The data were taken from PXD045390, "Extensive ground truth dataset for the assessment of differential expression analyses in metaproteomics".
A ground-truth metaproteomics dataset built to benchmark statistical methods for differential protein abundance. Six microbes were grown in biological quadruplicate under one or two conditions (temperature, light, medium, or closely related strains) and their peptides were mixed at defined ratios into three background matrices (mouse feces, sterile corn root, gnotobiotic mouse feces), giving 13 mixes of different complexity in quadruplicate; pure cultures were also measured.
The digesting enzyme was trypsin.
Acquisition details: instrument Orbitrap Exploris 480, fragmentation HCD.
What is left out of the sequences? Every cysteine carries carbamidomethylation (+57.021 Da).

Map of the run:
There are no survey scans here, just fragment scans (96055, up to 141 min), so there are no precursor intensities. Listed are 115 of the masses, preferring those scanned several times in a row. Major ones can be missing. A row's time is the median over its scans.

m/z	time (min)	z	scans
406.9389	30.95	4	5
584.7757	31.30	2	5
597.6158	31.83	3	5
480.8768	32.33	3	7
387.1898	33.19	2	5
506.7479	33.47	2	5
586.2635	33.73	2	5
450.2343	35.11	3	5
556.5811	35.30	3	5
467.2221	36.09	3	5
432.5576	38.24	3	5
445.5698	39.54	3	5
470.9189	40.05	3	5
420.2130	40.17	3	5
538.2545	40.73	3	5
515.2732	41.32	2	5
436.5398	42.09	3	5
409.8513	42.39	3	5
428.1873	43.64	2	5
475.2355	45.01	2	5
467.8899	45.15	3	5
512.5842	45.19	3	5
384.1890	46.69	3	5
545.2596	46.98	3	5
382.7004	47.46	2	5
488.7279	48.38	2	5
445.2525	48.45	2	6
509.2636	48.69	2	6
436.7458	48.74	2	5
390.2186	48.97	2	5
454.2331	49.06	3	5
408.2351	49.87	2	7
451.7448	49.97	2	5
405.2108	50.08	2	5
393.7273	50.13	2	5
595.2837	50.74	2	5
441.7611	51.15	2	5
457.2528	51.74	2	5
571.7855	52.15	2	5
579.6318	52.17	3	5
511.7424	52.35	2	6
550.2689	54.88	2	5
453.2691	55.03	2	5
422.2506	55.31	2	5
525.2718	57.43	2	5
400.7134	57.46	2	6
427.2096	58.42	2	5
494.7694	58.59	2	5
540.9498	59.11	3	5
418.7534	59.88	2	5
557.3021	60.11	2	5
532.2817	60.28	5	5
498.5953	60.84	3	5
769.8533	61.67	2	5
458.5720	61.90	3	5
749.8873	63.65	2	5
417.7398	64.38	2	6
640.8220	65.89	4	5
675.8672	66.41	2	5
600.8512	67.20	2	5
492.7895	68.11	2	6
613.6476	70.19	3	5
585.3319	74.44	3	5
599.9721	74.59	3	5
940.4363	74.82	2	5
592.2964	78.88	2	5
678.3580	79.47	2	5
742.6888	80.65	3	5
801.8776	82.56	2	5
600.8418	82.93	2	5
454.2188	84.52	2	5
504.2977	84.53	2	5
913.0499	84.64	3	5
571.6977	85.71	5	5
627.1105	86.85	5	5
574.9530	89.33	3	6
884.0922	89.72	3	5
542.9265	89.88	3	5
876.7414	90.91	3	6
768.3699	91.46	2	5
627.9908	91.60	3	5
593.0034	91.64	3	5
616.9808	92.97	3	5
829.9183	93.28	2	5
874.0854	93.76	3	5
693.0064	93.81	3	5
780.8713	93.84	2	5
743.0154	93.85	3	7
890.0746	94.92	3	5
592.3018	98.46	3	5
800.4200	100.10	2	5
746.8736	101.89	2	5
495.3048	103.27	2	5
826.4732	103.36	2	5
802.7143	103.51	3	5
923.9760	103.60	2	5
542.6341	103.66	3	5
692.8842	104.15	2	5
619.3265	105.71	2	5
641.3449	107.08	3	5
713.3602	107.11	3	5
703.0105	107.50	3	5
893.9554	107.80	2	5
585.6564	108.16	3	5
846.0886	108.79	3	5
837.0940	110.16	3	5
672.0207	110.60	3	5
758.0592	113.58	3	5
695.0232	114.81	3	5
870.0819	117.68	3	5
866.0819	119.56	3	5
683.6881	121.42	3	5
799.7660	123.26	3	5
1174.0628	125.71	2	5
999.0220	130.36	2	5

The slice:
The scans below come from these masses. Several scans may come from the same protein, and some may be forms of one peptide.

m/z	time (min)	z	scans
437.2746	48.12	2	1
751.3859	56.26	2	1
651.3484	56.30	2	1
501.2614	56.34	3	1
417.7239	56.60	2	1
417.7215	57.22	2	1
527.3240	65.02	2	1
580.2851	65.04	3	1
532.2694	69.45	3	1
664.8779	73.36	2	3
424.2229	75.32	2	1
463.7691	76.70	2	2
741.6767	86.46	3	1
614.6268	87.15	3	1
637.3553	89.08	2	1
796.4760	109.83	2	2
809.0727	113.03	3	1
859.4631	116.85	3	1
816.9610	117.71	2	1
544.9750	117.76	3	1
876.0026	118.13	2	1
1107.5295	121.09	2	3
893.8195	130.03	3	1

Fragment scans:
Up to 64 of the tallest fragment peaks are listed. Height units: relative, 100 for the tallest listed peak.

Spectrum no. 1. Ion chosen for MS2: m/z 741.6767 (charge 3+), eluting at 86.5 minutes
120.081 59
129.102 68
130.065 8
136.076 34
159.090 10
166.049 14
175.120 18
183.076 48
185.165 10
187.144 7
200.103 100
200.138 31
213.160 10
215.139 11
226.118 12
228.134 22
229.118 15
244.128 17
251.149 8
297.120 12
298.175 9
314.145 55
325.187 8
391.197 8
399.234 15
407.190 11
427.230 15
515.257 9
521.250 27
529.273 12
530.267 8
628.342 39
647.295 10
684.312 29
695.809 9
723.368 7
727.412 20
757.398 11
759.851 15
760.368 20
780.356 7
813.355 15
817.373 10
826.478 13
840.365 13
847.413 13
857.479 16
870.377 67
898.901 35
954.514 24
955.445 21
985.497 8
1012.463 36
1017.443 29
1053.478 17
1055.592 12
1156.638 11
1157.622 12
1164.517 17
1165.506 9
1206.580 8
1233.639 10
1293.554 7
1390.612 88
Peak labels: 175.120 is y1 +R | 521.250 is y4 +SQM | 684.312 is y5 +Y | 813.355 is y6 +E | 870.377 is y7 +G | 1017.443 is y8 +F | 1164.517 is y9 +F | 1293.554 is y10 +E | 1390.612 is y11 +P | 695.809 is y11^2 | 759.851 is y12^2 +K | 817.373 is y13^2 +D | 898.901 is y14^2 +Y | 955.445 is y15^2 +I | 1012.463 is y16^2 +N | 200.103 is b2 +AQ | 314.145 is b3 +N | 427.230 is b4 +I | 1206.580 is b10 | 183.076 is b2-17 | 297.120 is b3-17 | 399.234 is a4 | 200.138 is NI-28 internal | 228.134 is NI internal | 244.128 is DK internal | 391.197 is NIY internal | 407.190 is YDK internal | 120.081 is imm(F) | 136.076 is imm(Y)
Peptide: AQNIYDKPEFFGEYSQMR
P(correct): 99%
Source protein: Biotin synthesis protein (RL3406, Q1MDT3, Rhizobium johnstonii)

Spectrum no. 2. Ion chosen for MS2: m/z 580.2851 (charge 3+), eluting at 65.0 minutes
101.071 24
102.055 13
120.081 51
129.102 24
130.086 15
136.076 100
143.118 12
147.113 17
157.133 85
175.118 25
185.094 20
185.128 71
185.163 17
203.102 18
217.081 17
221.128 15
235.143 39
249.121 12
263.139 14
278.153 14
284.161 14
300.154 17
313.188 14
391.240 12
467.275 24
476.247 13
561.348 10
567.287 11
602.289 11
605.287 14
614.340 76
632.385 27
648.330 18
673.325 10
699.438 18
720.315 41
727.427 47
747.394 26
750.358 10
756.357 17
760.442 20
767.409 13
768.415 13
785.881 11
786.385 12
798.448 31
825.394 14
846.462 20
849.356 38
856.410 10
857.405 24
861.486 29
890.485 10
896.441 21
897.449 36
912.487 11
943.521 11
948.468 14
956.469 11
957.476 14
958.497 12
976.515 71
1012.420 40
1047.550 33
Peak labels: 175.118 is y1 +R | 476.247 is y4 +ATE | 605.287 is y5 +E | 720.315 is y6 +D | 849.356 is y7 +E | 1012.420 is y8 +Y | 756.357 is y13^2 | 467.275 is b5 | 614.340 is b6 +F | 727.427 is b7 +I | 890.485 is b8 +Y | 102.055 is imm(E) | 120.081 is imm(F) | 136.076 is imm(Y)
Peptide: RAPAAFIYEDEATER
P(correct): 99%
Source protein: UPF0283 membrane protein RL2646 (RL2646, Q1MFY9, Rhizobium johnstonii)
Apparently also in the isolation window: LADTQAAVIMK, charge 2, m/z 580.83; its peaks: 147.113 is y1 | 185.128 is b2 | 278.153 is y2 | 300.154 is b3 | 391.240 is y3 | 760.442 is y7 | 861.486 is y8 | 976.515 is y9 | 1047.550 is y10

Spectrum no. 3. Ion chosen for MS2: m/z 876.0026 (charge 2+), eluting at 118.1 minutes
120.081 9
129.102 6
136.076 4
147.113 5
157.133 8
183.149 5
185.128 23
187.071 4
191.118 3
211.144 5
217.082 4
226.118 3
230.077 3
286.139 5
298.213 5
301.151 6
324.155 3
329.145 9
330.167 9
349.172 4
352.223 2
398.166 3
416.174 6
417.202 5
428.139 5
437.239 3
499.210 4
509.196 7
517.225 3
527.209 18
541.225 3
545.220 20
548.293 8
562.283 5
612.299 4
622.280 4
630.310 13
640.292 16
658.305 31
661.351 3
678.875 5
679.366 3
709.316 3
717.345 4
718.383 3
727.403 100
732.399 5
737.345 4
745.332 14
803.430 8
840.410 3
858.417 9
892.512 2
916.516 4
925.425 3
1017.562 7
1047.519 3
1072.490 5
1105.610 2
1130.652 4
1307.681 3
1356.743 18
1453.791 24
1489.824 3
Peak labels: 147.113 is y1 +K | 349.172 is y3 +SD | 562.283 is y6 +GGV | 661.351 is y7 +V | 732.399 is y8 +A | 803.430 is y9 +A | 916.516 is y10 +I | 1017.562 is y11 +T | 1130.652 is y12 +L | 1356.743 is y14 +PE | 678.875 is y14^2 | 1453.791 is y15 +P | 727.403 is y15^2 | 185.128 is b2 +AI | 298.213 is b3 +L | 129.102 is y1-18 | 718.383 is y15-18^2 | 157.133 is a2 | 183.149 is LP-28 internal | 211.144 is LP internal | 301.151 is GGVS internal | 324.155 is PPE internal | 437.239 is LPPE internal
Peptide: AILPPELTIAAVGGVSDK
P(correct): 99%
Source protein: 2-dehydro-3-deoxy-6-phosphogalactonate aldolase (dgoA, Q1MKU2, Rhizobium johnstonii)

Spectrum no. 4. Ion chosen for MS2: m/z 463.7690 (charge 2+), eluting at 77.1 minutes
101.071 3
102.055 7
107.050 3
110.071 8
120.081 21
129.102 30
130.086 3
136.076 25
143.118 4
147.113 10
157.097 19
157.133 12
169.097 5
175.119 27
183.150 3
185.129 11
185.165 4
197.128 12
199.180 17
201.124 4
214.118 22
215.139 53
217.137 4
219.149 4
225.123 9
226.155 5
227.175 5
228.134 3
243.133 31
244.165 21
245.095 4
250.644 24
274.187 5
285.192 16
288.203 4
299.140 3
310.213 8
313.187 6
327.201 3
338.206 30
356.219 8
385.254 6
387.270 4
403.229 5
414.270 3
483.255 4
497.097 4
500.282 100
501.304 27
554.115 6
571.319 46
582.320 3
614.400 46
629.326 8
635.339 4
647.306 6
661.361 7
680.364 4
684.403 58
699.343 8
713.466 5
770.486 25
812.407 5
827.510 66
Peak labels: 175.119 is y1 +R | 403.229 is y3 +LD | 500.282 is y4 +P | 250.644 is y4^2 | 571.319 is y5 +A | 684.403 is y6 +L | 243.133 is b2 +EL | 356.219 is b3 +L | 483.255 is y4-17 | 225.123 is b2-18 | 338.206 is b3-18 | 102.055 is a1 | 215.139 is a2 | 157.133 is LA-28 internal | 169.097 is AP internal | 185.129 is LA internal | 199.180 is LL-28 internal | 227.175 is LL internal
Peptide: ELLAPLDR
P(correct): 98%
Source protein: UPF0283 membrane protein RL2646 (RL2646, Q1MFY9, Rhizobium johnstonii)
Apparently also in the isolation window: VGGVLNIVR, charge 2, m/z 463.79; its peaks: 157.097 is b2 | 214.118 is b3 | 274.187 is y2 | 313.187 is b4 | 387.270 is y3 | 614.400 is y5 | 713.466 is y6 | 770.486 is y7 | 827.510 is y8

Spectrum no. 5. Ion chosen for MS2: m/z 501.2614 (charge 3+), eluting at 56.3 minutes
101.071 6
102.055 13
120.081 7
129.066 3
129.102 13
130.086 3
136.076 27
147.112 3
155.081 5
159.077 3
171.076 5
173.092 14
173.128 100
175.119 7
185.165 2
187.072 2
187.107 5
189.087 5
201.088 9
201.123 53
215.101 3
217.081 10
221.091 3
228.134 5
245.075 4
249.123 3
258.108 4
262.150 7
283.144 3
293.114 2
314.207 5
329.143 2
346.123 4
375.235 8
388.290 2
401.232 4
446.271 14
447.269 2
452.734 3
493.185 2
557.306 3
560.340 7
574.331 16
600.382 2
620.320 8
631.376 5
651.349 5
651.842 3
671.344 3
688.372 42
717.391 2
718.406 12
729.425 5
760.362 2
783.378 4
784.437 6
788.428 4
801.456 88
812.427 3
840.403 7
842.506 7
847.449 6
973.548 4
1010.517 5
Peak labels: 147.112 is y1 +K | 600.382 is y5 | 729.425 is y6 +E | 842.506 is y7 +L | 973.548 is y8 +M | 651.349 is y12^2 | 201.088 is b2 +AE | 129.102 is y1-18 | 130.086 is y1-17 | 173.092 is a2 | 102.055 is imm(E)
Peptide: AEADAAMLETRPVK
P(correct): 90%
Source protein: UPF0283 membrane protein RL2646 (RL2646, Q1MFY9, Rhizobium johnstonii)
Apparently also in the isolation window: TVLNQALSR, charge 2, m/z 501.29; its peaks: 175.119 is y1 | 201.123 is b2 | 262.150 is y2 | 314.207 is b3 | 375.235 is y3 | 446.271 is y4 | 574.331 is y5 | 688.372 is y6 | 801.456 is y7

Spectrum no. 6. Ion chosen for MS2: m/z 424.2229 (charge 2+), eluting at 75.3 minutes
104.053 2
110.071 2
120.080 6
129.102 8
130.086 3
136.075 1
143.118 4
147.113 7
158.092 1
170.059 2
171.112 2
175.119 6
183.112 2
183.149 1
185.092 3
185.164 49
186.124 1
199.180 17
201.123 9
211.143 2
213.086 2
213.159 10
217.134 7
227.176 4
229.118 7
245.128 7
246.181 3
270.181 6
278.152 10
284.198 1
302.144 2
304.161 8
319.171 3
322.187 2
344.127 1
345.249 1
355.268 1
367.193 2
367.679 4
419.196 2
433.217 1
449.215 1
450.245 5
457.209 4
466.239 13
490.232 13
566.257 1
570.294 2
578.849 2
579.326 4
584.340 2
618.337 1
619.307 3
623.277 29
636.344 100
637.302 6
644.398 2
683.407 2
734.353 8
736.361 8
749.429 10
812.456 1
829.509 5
Peak labels: 147.113 is y1 +K | 278.152 is y2 +M | 490.232 is y4 +PD | 637.302 is y5 +F | 734.353 is y6 +P | 367.679 is y6^2 | 211.143 is b2 +IP | 570.294 is b5 +FPD | 129.102 is y1-18 | 130.086 is y1-17 | 183.149 is a2 | 104.053 is imm(M) | 120.080 is imm(F)
Peptide: IPFPDMK
P(correct): 90%
Source protein: 2-dehydro-3-deoxy-6-phosphogalactonate aldolase (dgoA, Q1MKU2, Rhizobium johnstonii)

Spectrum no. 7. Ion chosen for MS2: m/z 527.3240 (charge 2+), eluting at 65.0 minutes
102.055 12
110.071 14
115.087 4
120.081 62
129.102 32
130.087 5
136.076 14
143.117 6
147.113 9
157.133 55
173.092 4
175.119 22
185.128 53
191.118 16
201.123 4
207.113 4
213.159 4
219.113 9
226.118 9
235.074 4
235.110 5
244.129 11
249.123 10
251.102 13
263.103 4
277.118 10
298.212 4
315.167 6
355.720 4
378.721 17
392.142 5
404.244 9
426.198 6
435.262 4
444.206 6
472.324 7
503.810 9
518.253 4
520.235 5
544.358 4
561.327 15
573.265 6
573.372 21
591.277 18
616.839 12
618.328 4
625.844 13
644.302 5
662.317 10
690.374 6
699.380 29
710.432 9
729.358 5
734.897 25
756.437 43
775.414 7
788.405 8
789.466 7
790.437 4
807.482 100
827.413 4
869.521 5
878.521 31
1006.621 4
Peak labels: 175.119 is y1 +R | 544.358 is y5 | 756.437 is y7 +PD | 378.721 is y7^2 | 869.521 is y8 +L | 435.262 is y8^2 | 185.128 is b2 +AL | 298.212 is b3 +L | 157.133 is a2
Peptide: ALLPDLAGKR
P(correct): 50%
Source protein: Biotin synthesis protein (RL3406, Q1MDT3, Rhizobium johnstonii), if the peptide is right
Apparently also in the isolation window: IAFEDKAPHTALLR, charge 3, m/z 527.96; its peaks: 472.324 is y4 | 573.372 is y5 | 710.432 is y6 | 807.482 is y7 | 878.521 is y8 | 1006.621 is y9

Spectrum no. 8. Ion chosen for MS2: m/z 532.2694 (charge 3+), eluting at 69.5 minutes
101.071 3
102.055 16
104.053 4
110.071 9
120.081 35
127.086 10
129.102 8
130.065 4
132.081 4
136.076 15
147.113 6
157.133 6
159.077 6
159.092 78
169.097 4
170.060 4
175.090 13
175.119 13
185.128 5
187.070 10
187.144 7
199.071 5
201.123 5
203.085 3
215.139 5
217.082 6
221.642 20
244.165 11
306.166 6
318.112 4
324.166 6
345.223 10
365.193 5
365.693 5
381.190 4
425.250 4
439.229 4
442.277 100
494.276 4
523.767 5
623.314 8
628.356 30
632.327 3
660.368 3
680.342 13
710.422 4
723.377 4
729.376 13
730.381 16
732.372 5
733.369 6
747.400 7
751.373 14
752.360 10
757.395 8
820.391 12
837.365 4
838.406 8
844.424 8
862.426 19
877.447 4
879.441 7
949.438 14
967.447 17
Peak labels: 175.119 is y1 +R | 345.223 is y3 +AV | 442.277 is y4 +P | 221.642 is y4^2 | 628.356 is y5 +W | 757.395 is y6 +E | 844.424 is y7 +S | 324.166 is b3 +SVH | 381.190 is b4 +G | 494.276 is b5 +L | 623.314 is b6 +E | 751.373 is b8 +GA | 838.406 is b9 +S | 967.447 is b10 +E | 425.250 is y4-17 | 306.166 is y5-17^2 | 169.097 is b2-18 | 733.369 is b8-18 | 820.391 is b9-18 | 949.438 is b10-18 | 723.377 is a8 | 159.077 is AS internal | 187.070 is EG internal | 199.071 is SE-18 internal | 217.082 is SE internal | 102.055 is imm(E) | 110.071 is imm(H) | 159.092 is imm(W)
Peptide: SVHGLEGASEWPAVR
P(correct): 99%
Source protein: Biotin synthesis protein (RL3406, Q1MDT3, Rhizobium johnstonii)

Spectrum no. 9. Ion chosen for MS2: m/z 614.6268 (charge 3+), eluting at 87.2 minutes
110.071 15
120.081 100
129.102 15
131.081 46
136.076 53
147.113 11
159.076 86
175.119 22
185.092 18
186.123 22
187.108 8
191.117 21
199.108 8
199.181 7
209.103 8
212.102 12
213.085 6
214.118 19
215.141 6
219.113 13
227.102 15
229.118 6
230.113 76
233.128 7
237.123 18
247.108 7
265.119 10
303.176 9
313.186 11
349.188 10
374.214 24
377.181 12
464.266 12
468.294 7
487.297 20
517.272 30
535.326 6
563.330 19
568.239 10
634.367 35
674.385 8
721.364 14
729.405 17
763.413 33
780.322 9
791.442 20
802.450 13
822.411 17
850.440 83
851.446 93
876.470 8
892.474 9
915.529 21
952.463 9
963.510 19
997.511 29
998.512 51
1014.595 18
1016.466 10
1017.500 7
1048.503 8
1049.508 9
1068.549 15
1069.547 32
Peak labels: none made
Peptide: none found
Several fragments fit a peptide of similar m/z: SAAFSEFLAQR, charge 2, m/z 613.81; its peaks: 159.076 is b2 | 175.119 is y1 | 230.113 is b3 | 303.176 is y2 | 374.214 is y3 | 377.181 is b4 | 487.297 is y4 | 634.367 is y5 | 763.413 is y6 | 850.440 is y7 | 997.511 is y8 | 1068.549 is y9

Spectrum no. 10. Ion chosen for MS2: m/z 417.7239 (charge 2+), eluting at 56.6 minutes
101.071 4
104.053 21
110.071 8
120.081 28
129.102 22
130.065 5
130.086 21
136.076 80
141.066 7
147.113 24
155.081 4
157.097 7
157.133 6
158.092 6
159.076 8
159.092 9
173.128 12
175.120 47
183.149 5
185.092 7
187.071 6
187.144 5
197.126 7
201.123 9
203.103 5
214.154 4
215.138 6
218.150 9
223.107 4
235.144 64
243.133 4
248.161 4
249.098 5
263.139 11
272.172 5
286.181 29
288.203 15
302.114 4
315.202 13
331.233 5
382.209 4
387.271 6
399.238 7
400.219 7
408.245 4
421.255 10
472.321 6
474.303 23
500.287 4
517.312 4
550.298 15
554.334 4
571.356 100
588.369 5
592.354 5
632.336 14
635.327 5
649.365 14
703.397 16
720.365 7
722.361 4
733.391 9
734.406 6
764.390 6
Peak labels: 147.113 is y1 +K | 218.150 is y2 +A | 331.233 is y3 +L | 517.312 is y4 +W | 632.336 is y5 +D | 733.391 is y6 +T | 203.103 is b2 +TT | 129.102 is y1-18 | 130.086 is y1-17 | 201.123 is y2-17 | 500.287 is y4-17 | 185.092 is b2-18 | 159.092 is imm(W)
Peptide: TTDWLAK
P(correct): 90%
Source protein: Biotin synthesis protein (RL3406, Q1MDT3, Rhizobium johnstonii)

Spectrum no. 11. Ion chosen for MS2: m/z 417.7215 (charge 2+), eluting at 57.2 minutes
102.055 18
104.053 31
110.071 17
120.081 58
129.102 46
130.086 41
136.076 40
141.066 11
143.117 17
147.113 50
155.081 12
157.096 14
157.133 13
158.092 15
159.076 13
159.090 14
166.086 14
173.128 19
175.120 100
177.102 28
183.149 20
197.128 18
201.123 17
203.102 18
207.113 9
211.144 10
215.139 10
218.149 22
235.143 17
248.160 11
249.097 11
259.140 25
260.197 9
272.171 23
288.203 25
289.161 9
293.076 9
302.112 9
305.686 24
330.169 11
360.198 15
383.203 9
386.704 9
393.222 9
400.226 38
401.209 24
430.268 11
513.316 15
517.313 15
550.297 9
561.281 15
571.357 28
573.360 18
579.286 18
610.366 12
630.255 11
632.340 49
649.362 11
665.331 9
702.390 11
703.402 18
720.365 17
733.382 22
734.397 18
The same precursor as scan 10. The peaks in common include scan 10's b2, y1, y2, y4, y5 and y6.
Peak labels: 147.113 is y1 +K | 218.149 is y2 +A | 517.313 is y4 +WL | 632.340 is y5 +D | 733.382 is y6 +T | 203.102 is b2 +TT | 129.102 is y1-18 | 130.086 is y1-17 | 201.123 is y2-17 | 159.090 is imm(W)
Peptide: TTDWLAK
P(correct): 99%
Source protein: Biotin synthesis protein (RL3406, Q1MDT3, Rhizobium johnstonii)

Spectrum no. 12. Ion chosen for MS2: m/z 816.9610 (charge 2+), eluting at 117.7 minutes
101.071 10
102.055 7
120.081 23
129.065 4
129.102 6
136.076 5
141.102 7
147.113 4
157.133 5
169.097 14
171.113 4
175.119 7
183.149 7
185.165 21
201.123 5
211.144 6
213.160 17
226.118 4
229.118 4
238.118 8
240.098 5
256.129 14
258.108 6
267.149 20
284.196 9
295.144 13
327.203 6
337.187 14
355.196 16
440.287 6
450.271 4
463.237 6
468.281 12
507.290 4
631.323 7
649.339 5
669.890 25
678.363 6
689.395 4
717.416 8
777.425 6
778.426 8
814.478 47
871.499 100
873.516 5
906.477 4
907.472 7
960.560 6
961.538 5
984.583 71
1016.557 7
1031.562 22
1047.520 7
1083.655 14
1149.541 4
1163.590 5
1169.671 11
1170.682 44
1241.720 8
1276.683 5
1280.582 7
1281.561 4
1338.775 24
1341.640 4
Peak labels: 175.119 is y1 +R | 814.478 is y8 | 871.499 is y9 +G | 984.583 is y10 +L | 1083.655 is y11 +V | 1170.682 is y12 +S | 1241.720 is y13 +A | 1338.775 is y14 +P | 669.890 is y14^2 | 295.144 is b2 +FF | 463.237 is b4 +PA | 649.339 is b6 +SV | 631.323 is b6-18 | 267.149 is a2 | 141.102 is PA-28 internal | 169.097 is PA internal | 171.113 is LG internal | 185.165 is VL-28 internal | 213.160 is VL internal | 238.118 is PAS-18 internal | 256.129 is PAS internal | 355.196 is PASV internal | 468.281 is PASVL internal | 120.081 is imm(F)
Peptide: FFPASVLGPSGITAIR
P(correct): 99%
Source protein: 2-dehydro-3-deoxy-6-phosphogalactonate aldolase (dgoA, Q1MKU2, Rhizobium johnstonii)

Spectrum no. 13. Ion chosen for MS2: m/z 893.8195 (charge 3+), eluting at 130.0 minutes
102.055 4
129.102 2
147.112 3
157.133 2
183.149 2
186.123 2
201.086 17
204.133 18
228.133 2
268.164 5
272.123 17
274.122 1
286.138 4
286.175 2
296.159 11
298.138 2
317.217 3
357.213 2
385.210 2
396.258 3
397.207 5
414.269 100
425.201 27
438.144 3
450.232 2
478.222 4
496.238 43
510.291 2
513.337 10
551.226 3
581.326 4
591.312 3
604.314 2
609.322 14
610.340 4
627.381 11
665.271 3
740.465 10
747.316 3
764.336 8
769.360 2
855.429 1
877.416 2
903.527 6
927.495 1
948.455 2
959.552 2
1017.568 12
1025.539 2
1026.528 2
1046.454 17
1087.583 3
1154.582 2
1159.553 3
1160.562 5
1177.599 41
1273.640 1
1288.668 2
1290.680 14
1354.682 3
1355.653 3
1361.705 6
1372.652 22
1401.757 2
Peak labels: 147.112 is y1 +K | 204.133 is y2 +G | 855.429 is y9 | 1025.539 is y11 +AV | 1154.582 is y12 +E | 1354.682 is y14 +TV | 129.102 is y1-18 | 186.123 is y2-18 | 102.055 is imm(E)
Peptide: MAPAEVLIGAGTVLTVEAVDSLHAAGGK at M+2
P(correct): 60%
Source protein: 2-dehydro-3-deoxy-6-phosphogalactonate aldolase (dgoA, Q1MKU2, Rhizobium johnstonii), if the peptide is right

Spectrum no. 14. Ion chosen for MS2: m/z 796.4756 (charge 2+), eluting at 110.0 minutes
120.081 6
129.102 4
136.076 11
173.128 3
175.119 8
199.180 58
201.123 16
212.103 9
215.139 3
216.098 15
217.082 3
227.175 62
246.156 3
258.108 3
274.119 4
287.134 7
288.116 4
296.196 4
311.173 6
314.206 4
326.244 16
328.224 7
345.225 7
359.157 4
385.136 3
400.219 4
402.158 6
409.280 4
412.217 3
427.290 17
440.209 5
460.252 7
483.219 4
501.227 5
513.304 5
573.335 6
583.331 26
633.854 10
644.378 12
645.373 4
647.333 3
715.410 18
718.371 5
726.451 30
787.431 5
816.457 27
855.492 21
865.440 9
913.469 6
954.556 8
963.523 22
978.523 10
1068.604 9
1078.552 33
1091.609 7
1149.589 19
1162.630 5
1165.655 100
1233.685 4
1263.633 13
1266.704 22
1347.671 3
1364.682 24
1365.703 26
Peak labels: 175.119 is y1 +R | 726.451 is y6 | 855.492 is y7 +E | 954.556 is y8 +V | 1068.604 is y9 +N | 1165.655 is y10 +P | 583.331 is y10^2 | 1266.704 is y11 +T | 633.854 is y11^2 | 227.175 is b2 +LL | 326.244 is b3 +V | 427.290 is b4 +T | 409.280 is b4-18 | 199.180 is a2 | 173.128 is VT-28 internal | 201.123 is VT internal | 212.103 is PN internal | 296.196 is LVT-18 internal | 311.173 is PNV internal | 314.206 is LVT internal | 412.217 is VTPN internal
Peptide: LLVTPNVEPEVIIR
P(correct): 99%
Source protein: 2-dehydro-3-deoxy-6-phosphogalactonate aldolase (dgoA, Q1MKU2, Rhizobium johnstonii)
Apparently also in the isolation window: LITNADFTAALDVAR, charge 2, m/z 795.93; its peaks: 246.156 is y2 | 328.224 is b3 | 345.225 is y3 | 460.252 is y4 | 513.304 is b5 | 573.335 is y5 | 715.410 is y7 | 816.457 is y8 | 963.523 is y9 | 1078.552 is y10 | 1149.589 is y11 | 1263.633 is y12 | 1364.682 is y13

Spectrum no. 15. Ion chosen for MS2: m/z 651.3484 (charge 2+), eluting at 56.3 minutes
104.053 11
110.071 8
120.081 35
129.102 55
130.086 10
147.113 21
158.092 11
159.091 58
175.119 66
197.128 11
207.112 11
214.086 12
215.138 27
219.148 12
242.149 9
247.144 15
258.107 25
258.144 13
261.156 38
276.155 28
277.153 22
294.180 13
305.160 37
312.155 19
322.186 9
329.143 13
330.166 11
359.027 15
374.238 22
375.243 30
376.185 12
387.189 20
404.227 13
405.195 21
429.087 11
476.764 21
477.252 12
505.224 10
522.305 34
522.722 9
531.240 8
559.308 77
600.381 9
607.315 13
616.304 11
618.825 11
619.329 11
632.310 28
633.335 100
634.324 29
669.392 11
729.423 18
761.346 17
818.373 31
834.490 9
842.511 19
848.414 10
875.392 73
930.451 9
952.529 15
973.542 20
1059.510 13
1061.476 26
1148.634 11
Relative to scan 5, the neutral mass is about 200.08 Da lighter. Shared peaks include that scan's y1, y5, y6, y7 and y8.
Peak labels: 147.113 is y1 +K | 600.381 is y5 | 729.423 is y6 +E | 842.511 is y7 +L | 973.542 is y8 +M | 258.107 is b3 +ADA | 329.143 is b4 +A | 129.102 is y1-18 | 130.086 is y1-17 | 607.315 is y11-17^2 | 104.053 is imm(M)
Peptide: ADAAMLETRPVK
P(correct): 90%
Source protein: UPF0283 membrane protein RL2646 (RL2646, Q1MFY9, Rhizobium johnstonii)

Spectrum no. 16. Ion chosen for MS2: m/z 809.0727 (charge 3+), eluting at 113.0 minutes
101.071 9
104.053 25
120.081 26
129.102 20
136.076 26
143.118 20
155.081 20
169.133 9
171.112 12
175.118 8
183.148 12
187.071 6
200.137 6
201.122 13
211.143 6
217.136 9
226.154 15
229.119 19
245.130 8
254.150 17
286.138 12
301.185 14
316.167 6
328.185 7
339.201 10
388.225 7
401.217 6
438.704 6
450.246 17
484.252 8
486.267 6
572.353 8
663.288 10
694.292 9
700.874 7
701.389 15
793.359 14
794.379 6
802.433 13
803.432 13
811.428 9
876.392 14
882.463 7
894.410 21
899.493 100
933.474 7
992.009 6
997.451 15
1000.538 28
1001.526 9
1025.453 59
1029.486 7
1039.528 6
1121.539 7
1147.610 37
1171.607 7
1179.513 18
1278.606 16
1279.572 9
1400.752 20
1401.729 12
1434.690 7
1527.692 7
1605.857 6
Peak labels: 175.118 is y1 +R | 388.225 is y4 +AAA | 572.353 is y6 +AL | 701.389 is y7 +E | 802.433 is y8 +T | 899.493 is y9 +P | 450.246 is y9^2 | 1000.538 is y10 +T | 1147.610 is y11 +F | 1400.752 is y14 +PGV | 700.874 is y14^2 | 694.292 is b6 | 793.359 is b7 +V | 894.410 is b8 +T | 1025.453 is b9 +M | 1179.513 is b11 +PG | 1278.606 is b12 +V | 882.463 is y9-17 | 876.392 is b8-18 | 438.704 is b8-18^2 | 997.451 is a9 | 155.081 is PG internal | 201.122 is VT internal | 254.150 is PGV internal | 401.217 is PGVF internal | 104.053 is imm(M) | 120.081 is imm(F) | 136.076 is imm(Y) | 803.432 is y8 13C
Peptide: ARDYGMVTMPGVFTPTEALAAAR
P(correct): 99%
Source protein: 2-dehydro-3-deoxy-6-phosphogalactonate aldolase (dgoA, Q1MKU2, Rhizobium johnstonii)

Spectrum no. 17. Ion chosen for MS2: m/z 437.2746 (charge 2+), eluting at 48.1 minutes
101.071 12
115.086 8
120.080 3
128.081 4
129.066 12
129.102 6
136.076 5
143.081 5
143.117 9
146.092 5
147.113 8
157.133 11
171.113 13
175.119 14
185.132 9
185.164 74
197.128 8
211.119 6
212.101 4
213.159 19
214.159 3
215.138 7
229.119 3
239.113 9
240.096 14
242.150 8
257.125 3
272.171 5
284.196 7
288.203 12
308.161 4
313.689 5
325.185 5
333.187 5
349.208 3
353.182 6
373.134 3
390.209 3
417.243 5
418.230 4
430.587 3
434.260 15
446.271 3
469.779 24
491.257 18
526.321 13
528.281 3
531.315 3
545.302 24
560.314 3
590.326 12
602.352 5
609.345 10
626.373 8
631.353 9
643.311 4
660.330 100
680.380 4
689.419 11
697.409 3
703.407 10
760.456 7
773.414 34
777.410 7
Peak labels: 147.113 is y1 +K | 689.419 is y6 | 760.456 is y7 +A | 185.132 is b2 +LA | 129.102 is y1-18 | 157.133 is a2 | 101.071 is imm(Q)
Peptide: LATVQTIK
P(correct): 60%
Source protein: UPF0283 membrane protein RL2646 (RL2646, Q1MFY9, Rhizobium johnstonii), if the peptide is right

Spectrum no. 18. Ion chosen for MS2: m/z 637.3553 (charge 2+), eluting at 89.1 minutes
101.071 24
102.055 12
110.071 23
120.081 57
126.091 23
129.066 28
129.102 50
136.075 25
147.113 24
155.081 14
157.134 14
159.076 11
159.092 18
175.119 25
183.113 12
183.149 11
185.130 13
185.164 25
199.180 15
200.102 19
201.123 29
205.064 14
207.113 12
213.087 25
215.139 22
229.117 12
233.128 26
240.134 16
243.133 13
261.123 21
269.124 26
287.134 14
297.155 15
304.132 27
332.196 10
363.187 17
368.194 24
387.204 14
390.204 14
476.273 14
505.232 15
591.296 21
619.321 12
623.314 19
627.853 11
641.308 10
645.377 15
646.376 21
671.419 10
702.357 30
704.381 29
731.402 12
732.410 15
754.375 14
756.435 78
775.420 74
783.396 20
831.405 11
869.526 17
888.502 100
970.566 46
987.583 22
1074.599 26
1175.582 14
Peak labels: 147.113 is y1 +K | 363.187 is y3 +SE | 476.273 is y4 +I | 591.296 is y5 +D | 704.381 is y6 +L | 775.420 is y7 +A | 888.502 is y8 +L | 1074.599 is y10 +SV | 129.066 is b2 +GA | 200.102 is b3 +A | 287.134 is b4 +S | 129.102 is y1-18 | 269.124 is b4-18 | 368.194 is b5-18 | 101.071 is a2 | 102.055 is imm(E)
Peptide: GAASVLALDISEK
P(correct): 99%
Source protein: Biotin synthesis protein (RL3406, Q1MDT3, Rhizobium johnstonii)

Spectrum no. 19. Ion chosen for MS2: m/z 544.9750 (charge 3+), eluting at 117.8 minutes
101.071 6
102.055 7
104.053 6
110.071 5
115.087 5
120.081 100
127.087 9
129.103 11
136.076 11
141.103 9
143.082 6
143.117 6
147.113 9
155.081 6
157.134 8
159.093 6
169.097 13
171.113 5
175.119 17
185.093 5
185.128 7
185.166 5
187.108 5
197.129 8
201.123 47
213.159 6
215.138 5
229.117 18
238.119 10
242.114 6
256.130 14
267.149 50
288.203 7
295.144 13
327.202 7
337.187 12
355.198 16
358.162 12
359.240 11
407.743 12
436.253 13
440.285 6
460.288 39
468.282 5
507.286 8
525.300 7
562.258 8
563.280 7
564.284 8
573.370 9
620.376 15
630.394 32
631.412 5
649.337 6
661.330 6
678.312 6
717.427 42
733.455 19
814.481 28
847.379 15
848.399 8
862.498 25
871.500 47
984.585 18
Same neutral mass as scan 12, at another charge and at about the same time. Shared peaks include that scan's b2, b6, y1, y8, y9 and y10.
Peak labels: 175.119 is y1 +R | 288.203 is y2 +I | 359.240 is y3 +A | 460.288 is y4 +T | 573.370 is y5 +I | 630.394 is y6 +G | 717.427 is y7 +S | 814.481 is y8 +P | 407.743 is y8^2 | 871.500 is y9 +G | 436.253 is y9^2 | 984.585 is y10 +L | 295.144 is b2 +FF | 649.337 is b6 | 267.149 is a2 | 127.087 is GP-28 internal | 141.103 is PA-28 internal | 143.117 is LG-28 internal | 155.081 is GP internal | 157.134 is AI-28 internal | 169.097 is PA internal | 171.113 is LG internal | 185.093 is PS internal | 185.128 is AI internal | 185.166 is VL-28 internal | 187.108 is SV internal | 197.129 is IT-18 internal | 213.159 is VL internal | 215.138 is IT internal | 238.119 is PAS-18 internal | 242.114 is GPS internal | 256.130 is PAS internal | 355.198 is PASV internal | 468.282 is PASVL internal | 525.300 is PASVLG internal | 120.081 is imm(F)
Peptide: FFPASVLGPSGITAIR
P(correct): 99%
Source protein: 2-dehydro-3-deoxy-6-phosphogalactonate aldolase (dgoA, Q1MKU2, Rhizobium johnstonii)

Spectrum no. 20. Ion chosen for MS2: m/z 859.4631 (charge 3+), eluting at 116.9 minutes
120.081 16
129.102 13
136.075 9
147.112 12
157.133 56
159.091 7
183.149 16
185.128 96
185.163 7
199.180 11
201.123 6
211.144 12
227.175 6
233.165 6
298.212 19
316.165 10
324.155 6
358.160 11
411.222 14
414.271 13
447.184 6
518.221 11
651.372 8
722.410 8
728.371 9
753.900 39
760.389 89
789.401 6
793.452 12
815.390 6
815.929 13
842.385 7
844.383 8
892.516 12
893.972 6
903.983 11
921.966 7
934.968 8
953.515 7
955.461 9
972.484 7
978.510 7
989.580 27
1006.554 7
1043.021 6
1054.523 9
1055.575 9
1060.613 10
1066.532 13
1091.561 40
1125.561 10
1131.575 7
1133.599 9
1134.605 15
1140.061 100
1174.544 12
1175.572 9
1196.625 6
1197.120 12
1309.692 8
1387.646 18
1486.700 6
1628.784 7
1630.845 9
Compared with scan 3, the neutral mass is about 825.38 Da heavier. Recurring here: that scan's b2, b3 and y1. Moved by the same mass, divided by the ion's charge: scan 3's y3 to 1174.544 (y10 here), y6 to 1387.646 (y13 here), y7 to 1486.700 (y14 here), y9 to 1628.784 (y16 here), y14^2 to 1091.561 (y21^2 here).
Peak labels: 147.112 is y1 +K | 411.222 is y3 +YT | 844.383 is y7 | 972.484 is y8 +K | 1174.544 is y10 +SD | 1387.646 is y13 +GGV | 1486.700 is y14 +V | 1628.784 is y16 +AA | 921.966 is y18^2 +TI | 978.510 is y19^2 +L | 1043.021 is y20^2 +E | 1091.561 is y21^2 +P | 1140.061 is y22^2 +P | 760.389 is y22^3 | 1196.625 is y23^2 +L | 185.128 is b2 +AI | 298.212 is b3 +L | 129.102 is y1-18 | 955.461 is y8-17 | 1131.575 is y22-17^2 | 157.133 is a2 | 183.149 is LP-28 internal | 199.180 is IL-28 internal | 211.144 is LP internal | 227.175 is IL internal | 324.155 is PPE internal | 651.372 is PPELTI internal | 120.081 is imm(F) | 136.075 is imm(Y) | 1197.120 is y23^2 13C
Peptide: AILPPELTIAAVGGVSDKNFGDYTK
P(correct): 99%
Source protein: 2-dehydro-3-deoxy-6-phosphogalactonate aldolase (dgoA, Q1MKU2, Rhizobium johnstonii)

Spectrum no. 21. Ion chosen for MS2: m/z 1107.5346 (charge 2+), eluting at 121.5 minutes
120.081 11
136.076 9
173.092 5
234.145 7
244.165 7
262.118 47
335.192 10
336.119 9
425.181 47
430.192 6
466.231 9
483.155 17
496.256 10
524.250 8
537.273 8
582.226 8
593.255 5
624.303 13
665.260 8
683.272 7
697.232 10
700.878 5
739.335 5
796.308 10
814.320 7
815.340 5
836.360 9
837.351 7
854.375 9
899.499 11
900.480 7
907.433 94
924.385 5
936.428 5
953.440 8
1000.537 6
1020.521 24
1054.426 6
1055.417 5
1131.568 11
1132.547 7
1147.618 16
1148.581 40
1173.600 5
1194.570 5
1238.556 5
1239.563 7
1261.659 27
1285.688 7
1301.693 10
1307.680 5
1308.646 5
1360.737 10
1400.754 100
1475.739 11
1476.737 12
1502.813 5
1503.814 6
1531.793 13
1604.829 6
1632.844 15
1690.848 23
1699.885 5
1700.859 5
Compared with scan 16, this peptide measures about 211.14 Da lighter. Shared peaks include that scan's y9, y10, y11, y14 and y14^2. Shifted by that mass: scan 16's b6 to 483.155 (b4 here), b7 to 582.226 (b5 here), b8 to 683.272 (b6 here), b9 to 814.320 (b7 here).
Peak labels: 899.499 is y9 | 1000.537 is y10 +T | 1147.618 is y11 +F | 1400.754 is y14 +PGV | 700.878 is y14^2 | 1531.793 is y15 +M | 1632.844 is y16 +T | 336.119 is b3 +DYG | 483.155 is b4 +M(ox) | 582.226 is b5 +V | 683.272 is b6 +T | 814.320 is b7 +M | 1285.688 is y13-18 | 665.260 is b6-18 | 796.308 is b7-18 | 120.081 is imm(F) | 136.076 is imm(Y)
Peptide: DYGM(ox)VTMPGVFTPTEALAAAR
P(correct): 90%
Source protein: 2-dehydro-3-deoxy-6-phosphogalactonate aldolase (dgoA, Q1MKU2, Rhizobium johnstonii)

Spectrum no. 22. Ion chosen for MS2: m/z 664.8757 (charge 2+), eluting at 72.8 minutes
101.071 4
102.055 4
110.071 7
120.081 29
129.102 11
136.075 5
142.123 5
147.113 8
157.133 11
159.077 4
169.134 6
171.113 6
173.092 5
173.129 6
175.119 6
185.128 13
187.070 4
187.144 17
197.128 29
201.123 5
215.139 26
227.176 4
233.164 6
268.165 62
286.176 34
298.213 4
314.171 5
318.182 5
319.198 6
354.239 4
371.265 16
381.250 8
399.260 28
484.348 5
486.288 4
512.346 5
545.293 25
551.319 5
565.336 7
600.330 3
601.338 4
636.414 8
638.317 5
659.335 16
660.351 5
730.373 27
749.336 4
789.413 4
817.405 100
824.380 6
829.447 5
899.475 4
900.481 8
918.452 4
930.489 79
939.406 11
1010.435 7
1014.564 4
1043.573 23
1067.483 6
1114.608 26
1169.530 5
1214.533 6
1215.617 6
Peak labels: 147.113 is y1 +K | 319.198 is y3 +TA | 545.293 is y5 +PE | 659.335 is y6 +N | 730.373 is y7 +A | 817.405 is y8 +S | 930.489 is y9 +L | 1043.573 is y10 +L | 1114.608 is y11 +A | 215.139 is b2 +LT | 286.176 is b3 +A | 399.260 is b4 +L | 512.346 is b5 +L | 129.102 is y1-18 | 201.123 is y2-17 | 197.128 is b2-18 | 268.165 is b3-18 | 381.250 is b4-18 | 187.144 is a2 | 371.265 is a4 | 484.348 is a5 | 157.133 is AL-28 internal | 159.077 is SA internal | 173.092 is TA internal | 185.128 is AL internal | 227.176 is LL internal | 298.213 is ALL internal | 102.055 is imm(E)
Peptide: LTALLSANPETAK
P(correct): 99%
Source protein: UPF0283 membrane protein RL2646 (RL2646, Q1MFY9, Rhizobium johnstonii)

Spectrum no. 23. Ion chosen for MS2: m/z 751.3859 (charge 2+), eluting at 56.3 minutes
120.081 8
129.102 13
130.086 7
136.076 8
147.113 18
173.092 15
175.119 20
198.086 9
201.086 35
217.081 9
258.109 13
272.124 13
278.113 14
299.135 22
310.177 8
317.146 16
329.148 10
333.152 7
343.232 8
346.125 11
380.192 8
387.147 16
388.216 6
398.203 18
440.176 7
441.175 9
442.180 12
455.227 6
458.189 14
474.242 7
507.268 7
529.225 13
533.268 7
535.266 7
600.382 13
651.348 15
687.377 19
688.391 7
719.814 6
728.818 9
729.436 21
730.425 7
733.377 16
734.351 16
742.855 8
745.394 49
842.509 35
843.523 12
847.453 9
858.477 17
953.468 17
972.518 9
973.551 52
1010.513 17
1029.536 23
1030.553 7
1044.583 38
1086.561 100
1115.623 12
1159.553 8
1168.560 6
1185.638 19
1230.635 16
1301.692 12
The same neutral mass as scan 5, in a different charge state and at about the same time. Recurring here: that scan's b2, y1, y5, y6, y7, y8 and y12^2.
Peak labels: 147.113 is y1 +K | 343.232 is y3 +PV | 600.382 is y5 +TR | 729.436 is y6 +E | 842.509 is y7 +L | 973.551 is y8 +M | 1044.583 is y9 +A | 1115.623 is y10 +A | 1230.635 is y11 +D | 1301.692 is y12 +A | 651.348 is y12^2 | 201.086 is b2 +AE | 272.124 is b3 +A | 387.147 is b4 +D | 458.189 is b5 +A | 529.225 is b6 +A | 1159.553 is b11 | 129.102 is y1-18 | 130.086 is y1-17 | 440.176 is b5-18 | 173.092 is a2 | 258.109 is ADA internal | 329.148 is ADAA internal
Peptide: AEADAAMLETRPVK
P(correct): 99%
Source protein: UPF0283 membrane protein RL2646 (RL2646, Q1MFY9, Rhizobium johnstonii)

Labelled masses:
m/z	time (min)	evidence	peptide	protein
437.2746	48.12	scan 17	LATVQTIK (uncertain)	RL2646, if the peptide is right
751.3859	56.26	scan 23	AEADAAMLETRPVK	RL2646
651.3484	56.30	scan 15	ADAAMLETRPVK	RL2646
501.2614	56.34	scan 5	AEADAAMLETRPVK	RL2646
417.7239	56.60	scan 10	TTDWLAK	Biotin synthesis protein (Q1MDT3)
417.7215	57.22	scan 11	TTDWLAK	Biotin synthesis protein (Q1MDT3)
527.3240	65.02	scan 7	ALLPDLAGKR (only a guess)	Biotin synthesis protein (Q1MDT3), if the peptide is right
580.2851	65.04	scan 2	RAPAAFIYEDEATER	RL2646
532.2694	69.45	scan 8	SVHGLEGASEWPAVR	Biotin synthesis protein (Q1MDT3)
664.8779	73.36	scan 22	LTALLSANPETAK	RL2646
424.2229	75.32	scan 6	IPFPDMK	dgoA
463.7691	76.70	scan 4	ELLAPLDR	RL2646
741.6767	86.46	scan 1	AQNIYDKPEFFGEYSQMR	Biotin synthesis protein (Q1MDT3)
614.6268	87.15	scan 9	unassigned	-
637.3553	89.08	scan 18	GAASVLALDISEK	Biotin synthesis protein (Q1MDT3)
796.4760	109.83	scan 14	LLVTPNVEPEVIIR	dgoA
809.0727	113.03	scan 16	ARDYGMVTMPGVFTPTEALAAAR	dgoA
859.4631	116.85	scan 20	AILPPELTIAAVGGVSDKNFGDYTK	dgoA
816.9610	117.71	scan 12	FFPASVLGPSGITAIR	dgoA
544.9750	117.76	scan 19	FFPASVLGPSGITAIR	dgoA
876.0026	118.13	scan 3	AILPPELTIAAVGGVSDK	dgoA
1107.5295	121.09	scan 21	DYGM(ox)VTMPGVFTPTEALAAAR	dgoA
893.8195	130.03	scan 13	MAPAEVLIGAGTVLTVEAVDSLHAAGGK at M+2 (uncertain)	dgoA, if the peptide is right

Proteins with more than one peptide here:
- Scans 1, 8, 10, 11 and 18: 4 peptides of Biotin synthesis protein (RL3406, Q1MDT3, Rhizobium johnstonii). These scans cover residues 2-19, 21-35, 64-76 and 178-184 of its 242 residues. Scan 7 may belong here too.
- Scans 2, 4, 5, 15, 22 and 23: 5 peptides of UPF0283 membrane protein RL2646 (RL2646, Q1MFY9, Rhizobium johnstonii). These scans cover residues 11-25, 148-161, 169-181 and 206-213 of its 359 residues. Scan 17 may belong here too.
- Scans 3, 6, 12, 14, 16, 19, 20 and 21: 7 peptides of 2-dehydro-3-deoxy-6-phosphogalactonate aldolase (dgoA, Q1MKU2, Rhizobium johnstonii). These scans cover residues 4-10, 87-123 and 131-171 of its 213 residues. Scan 13 may belong here too.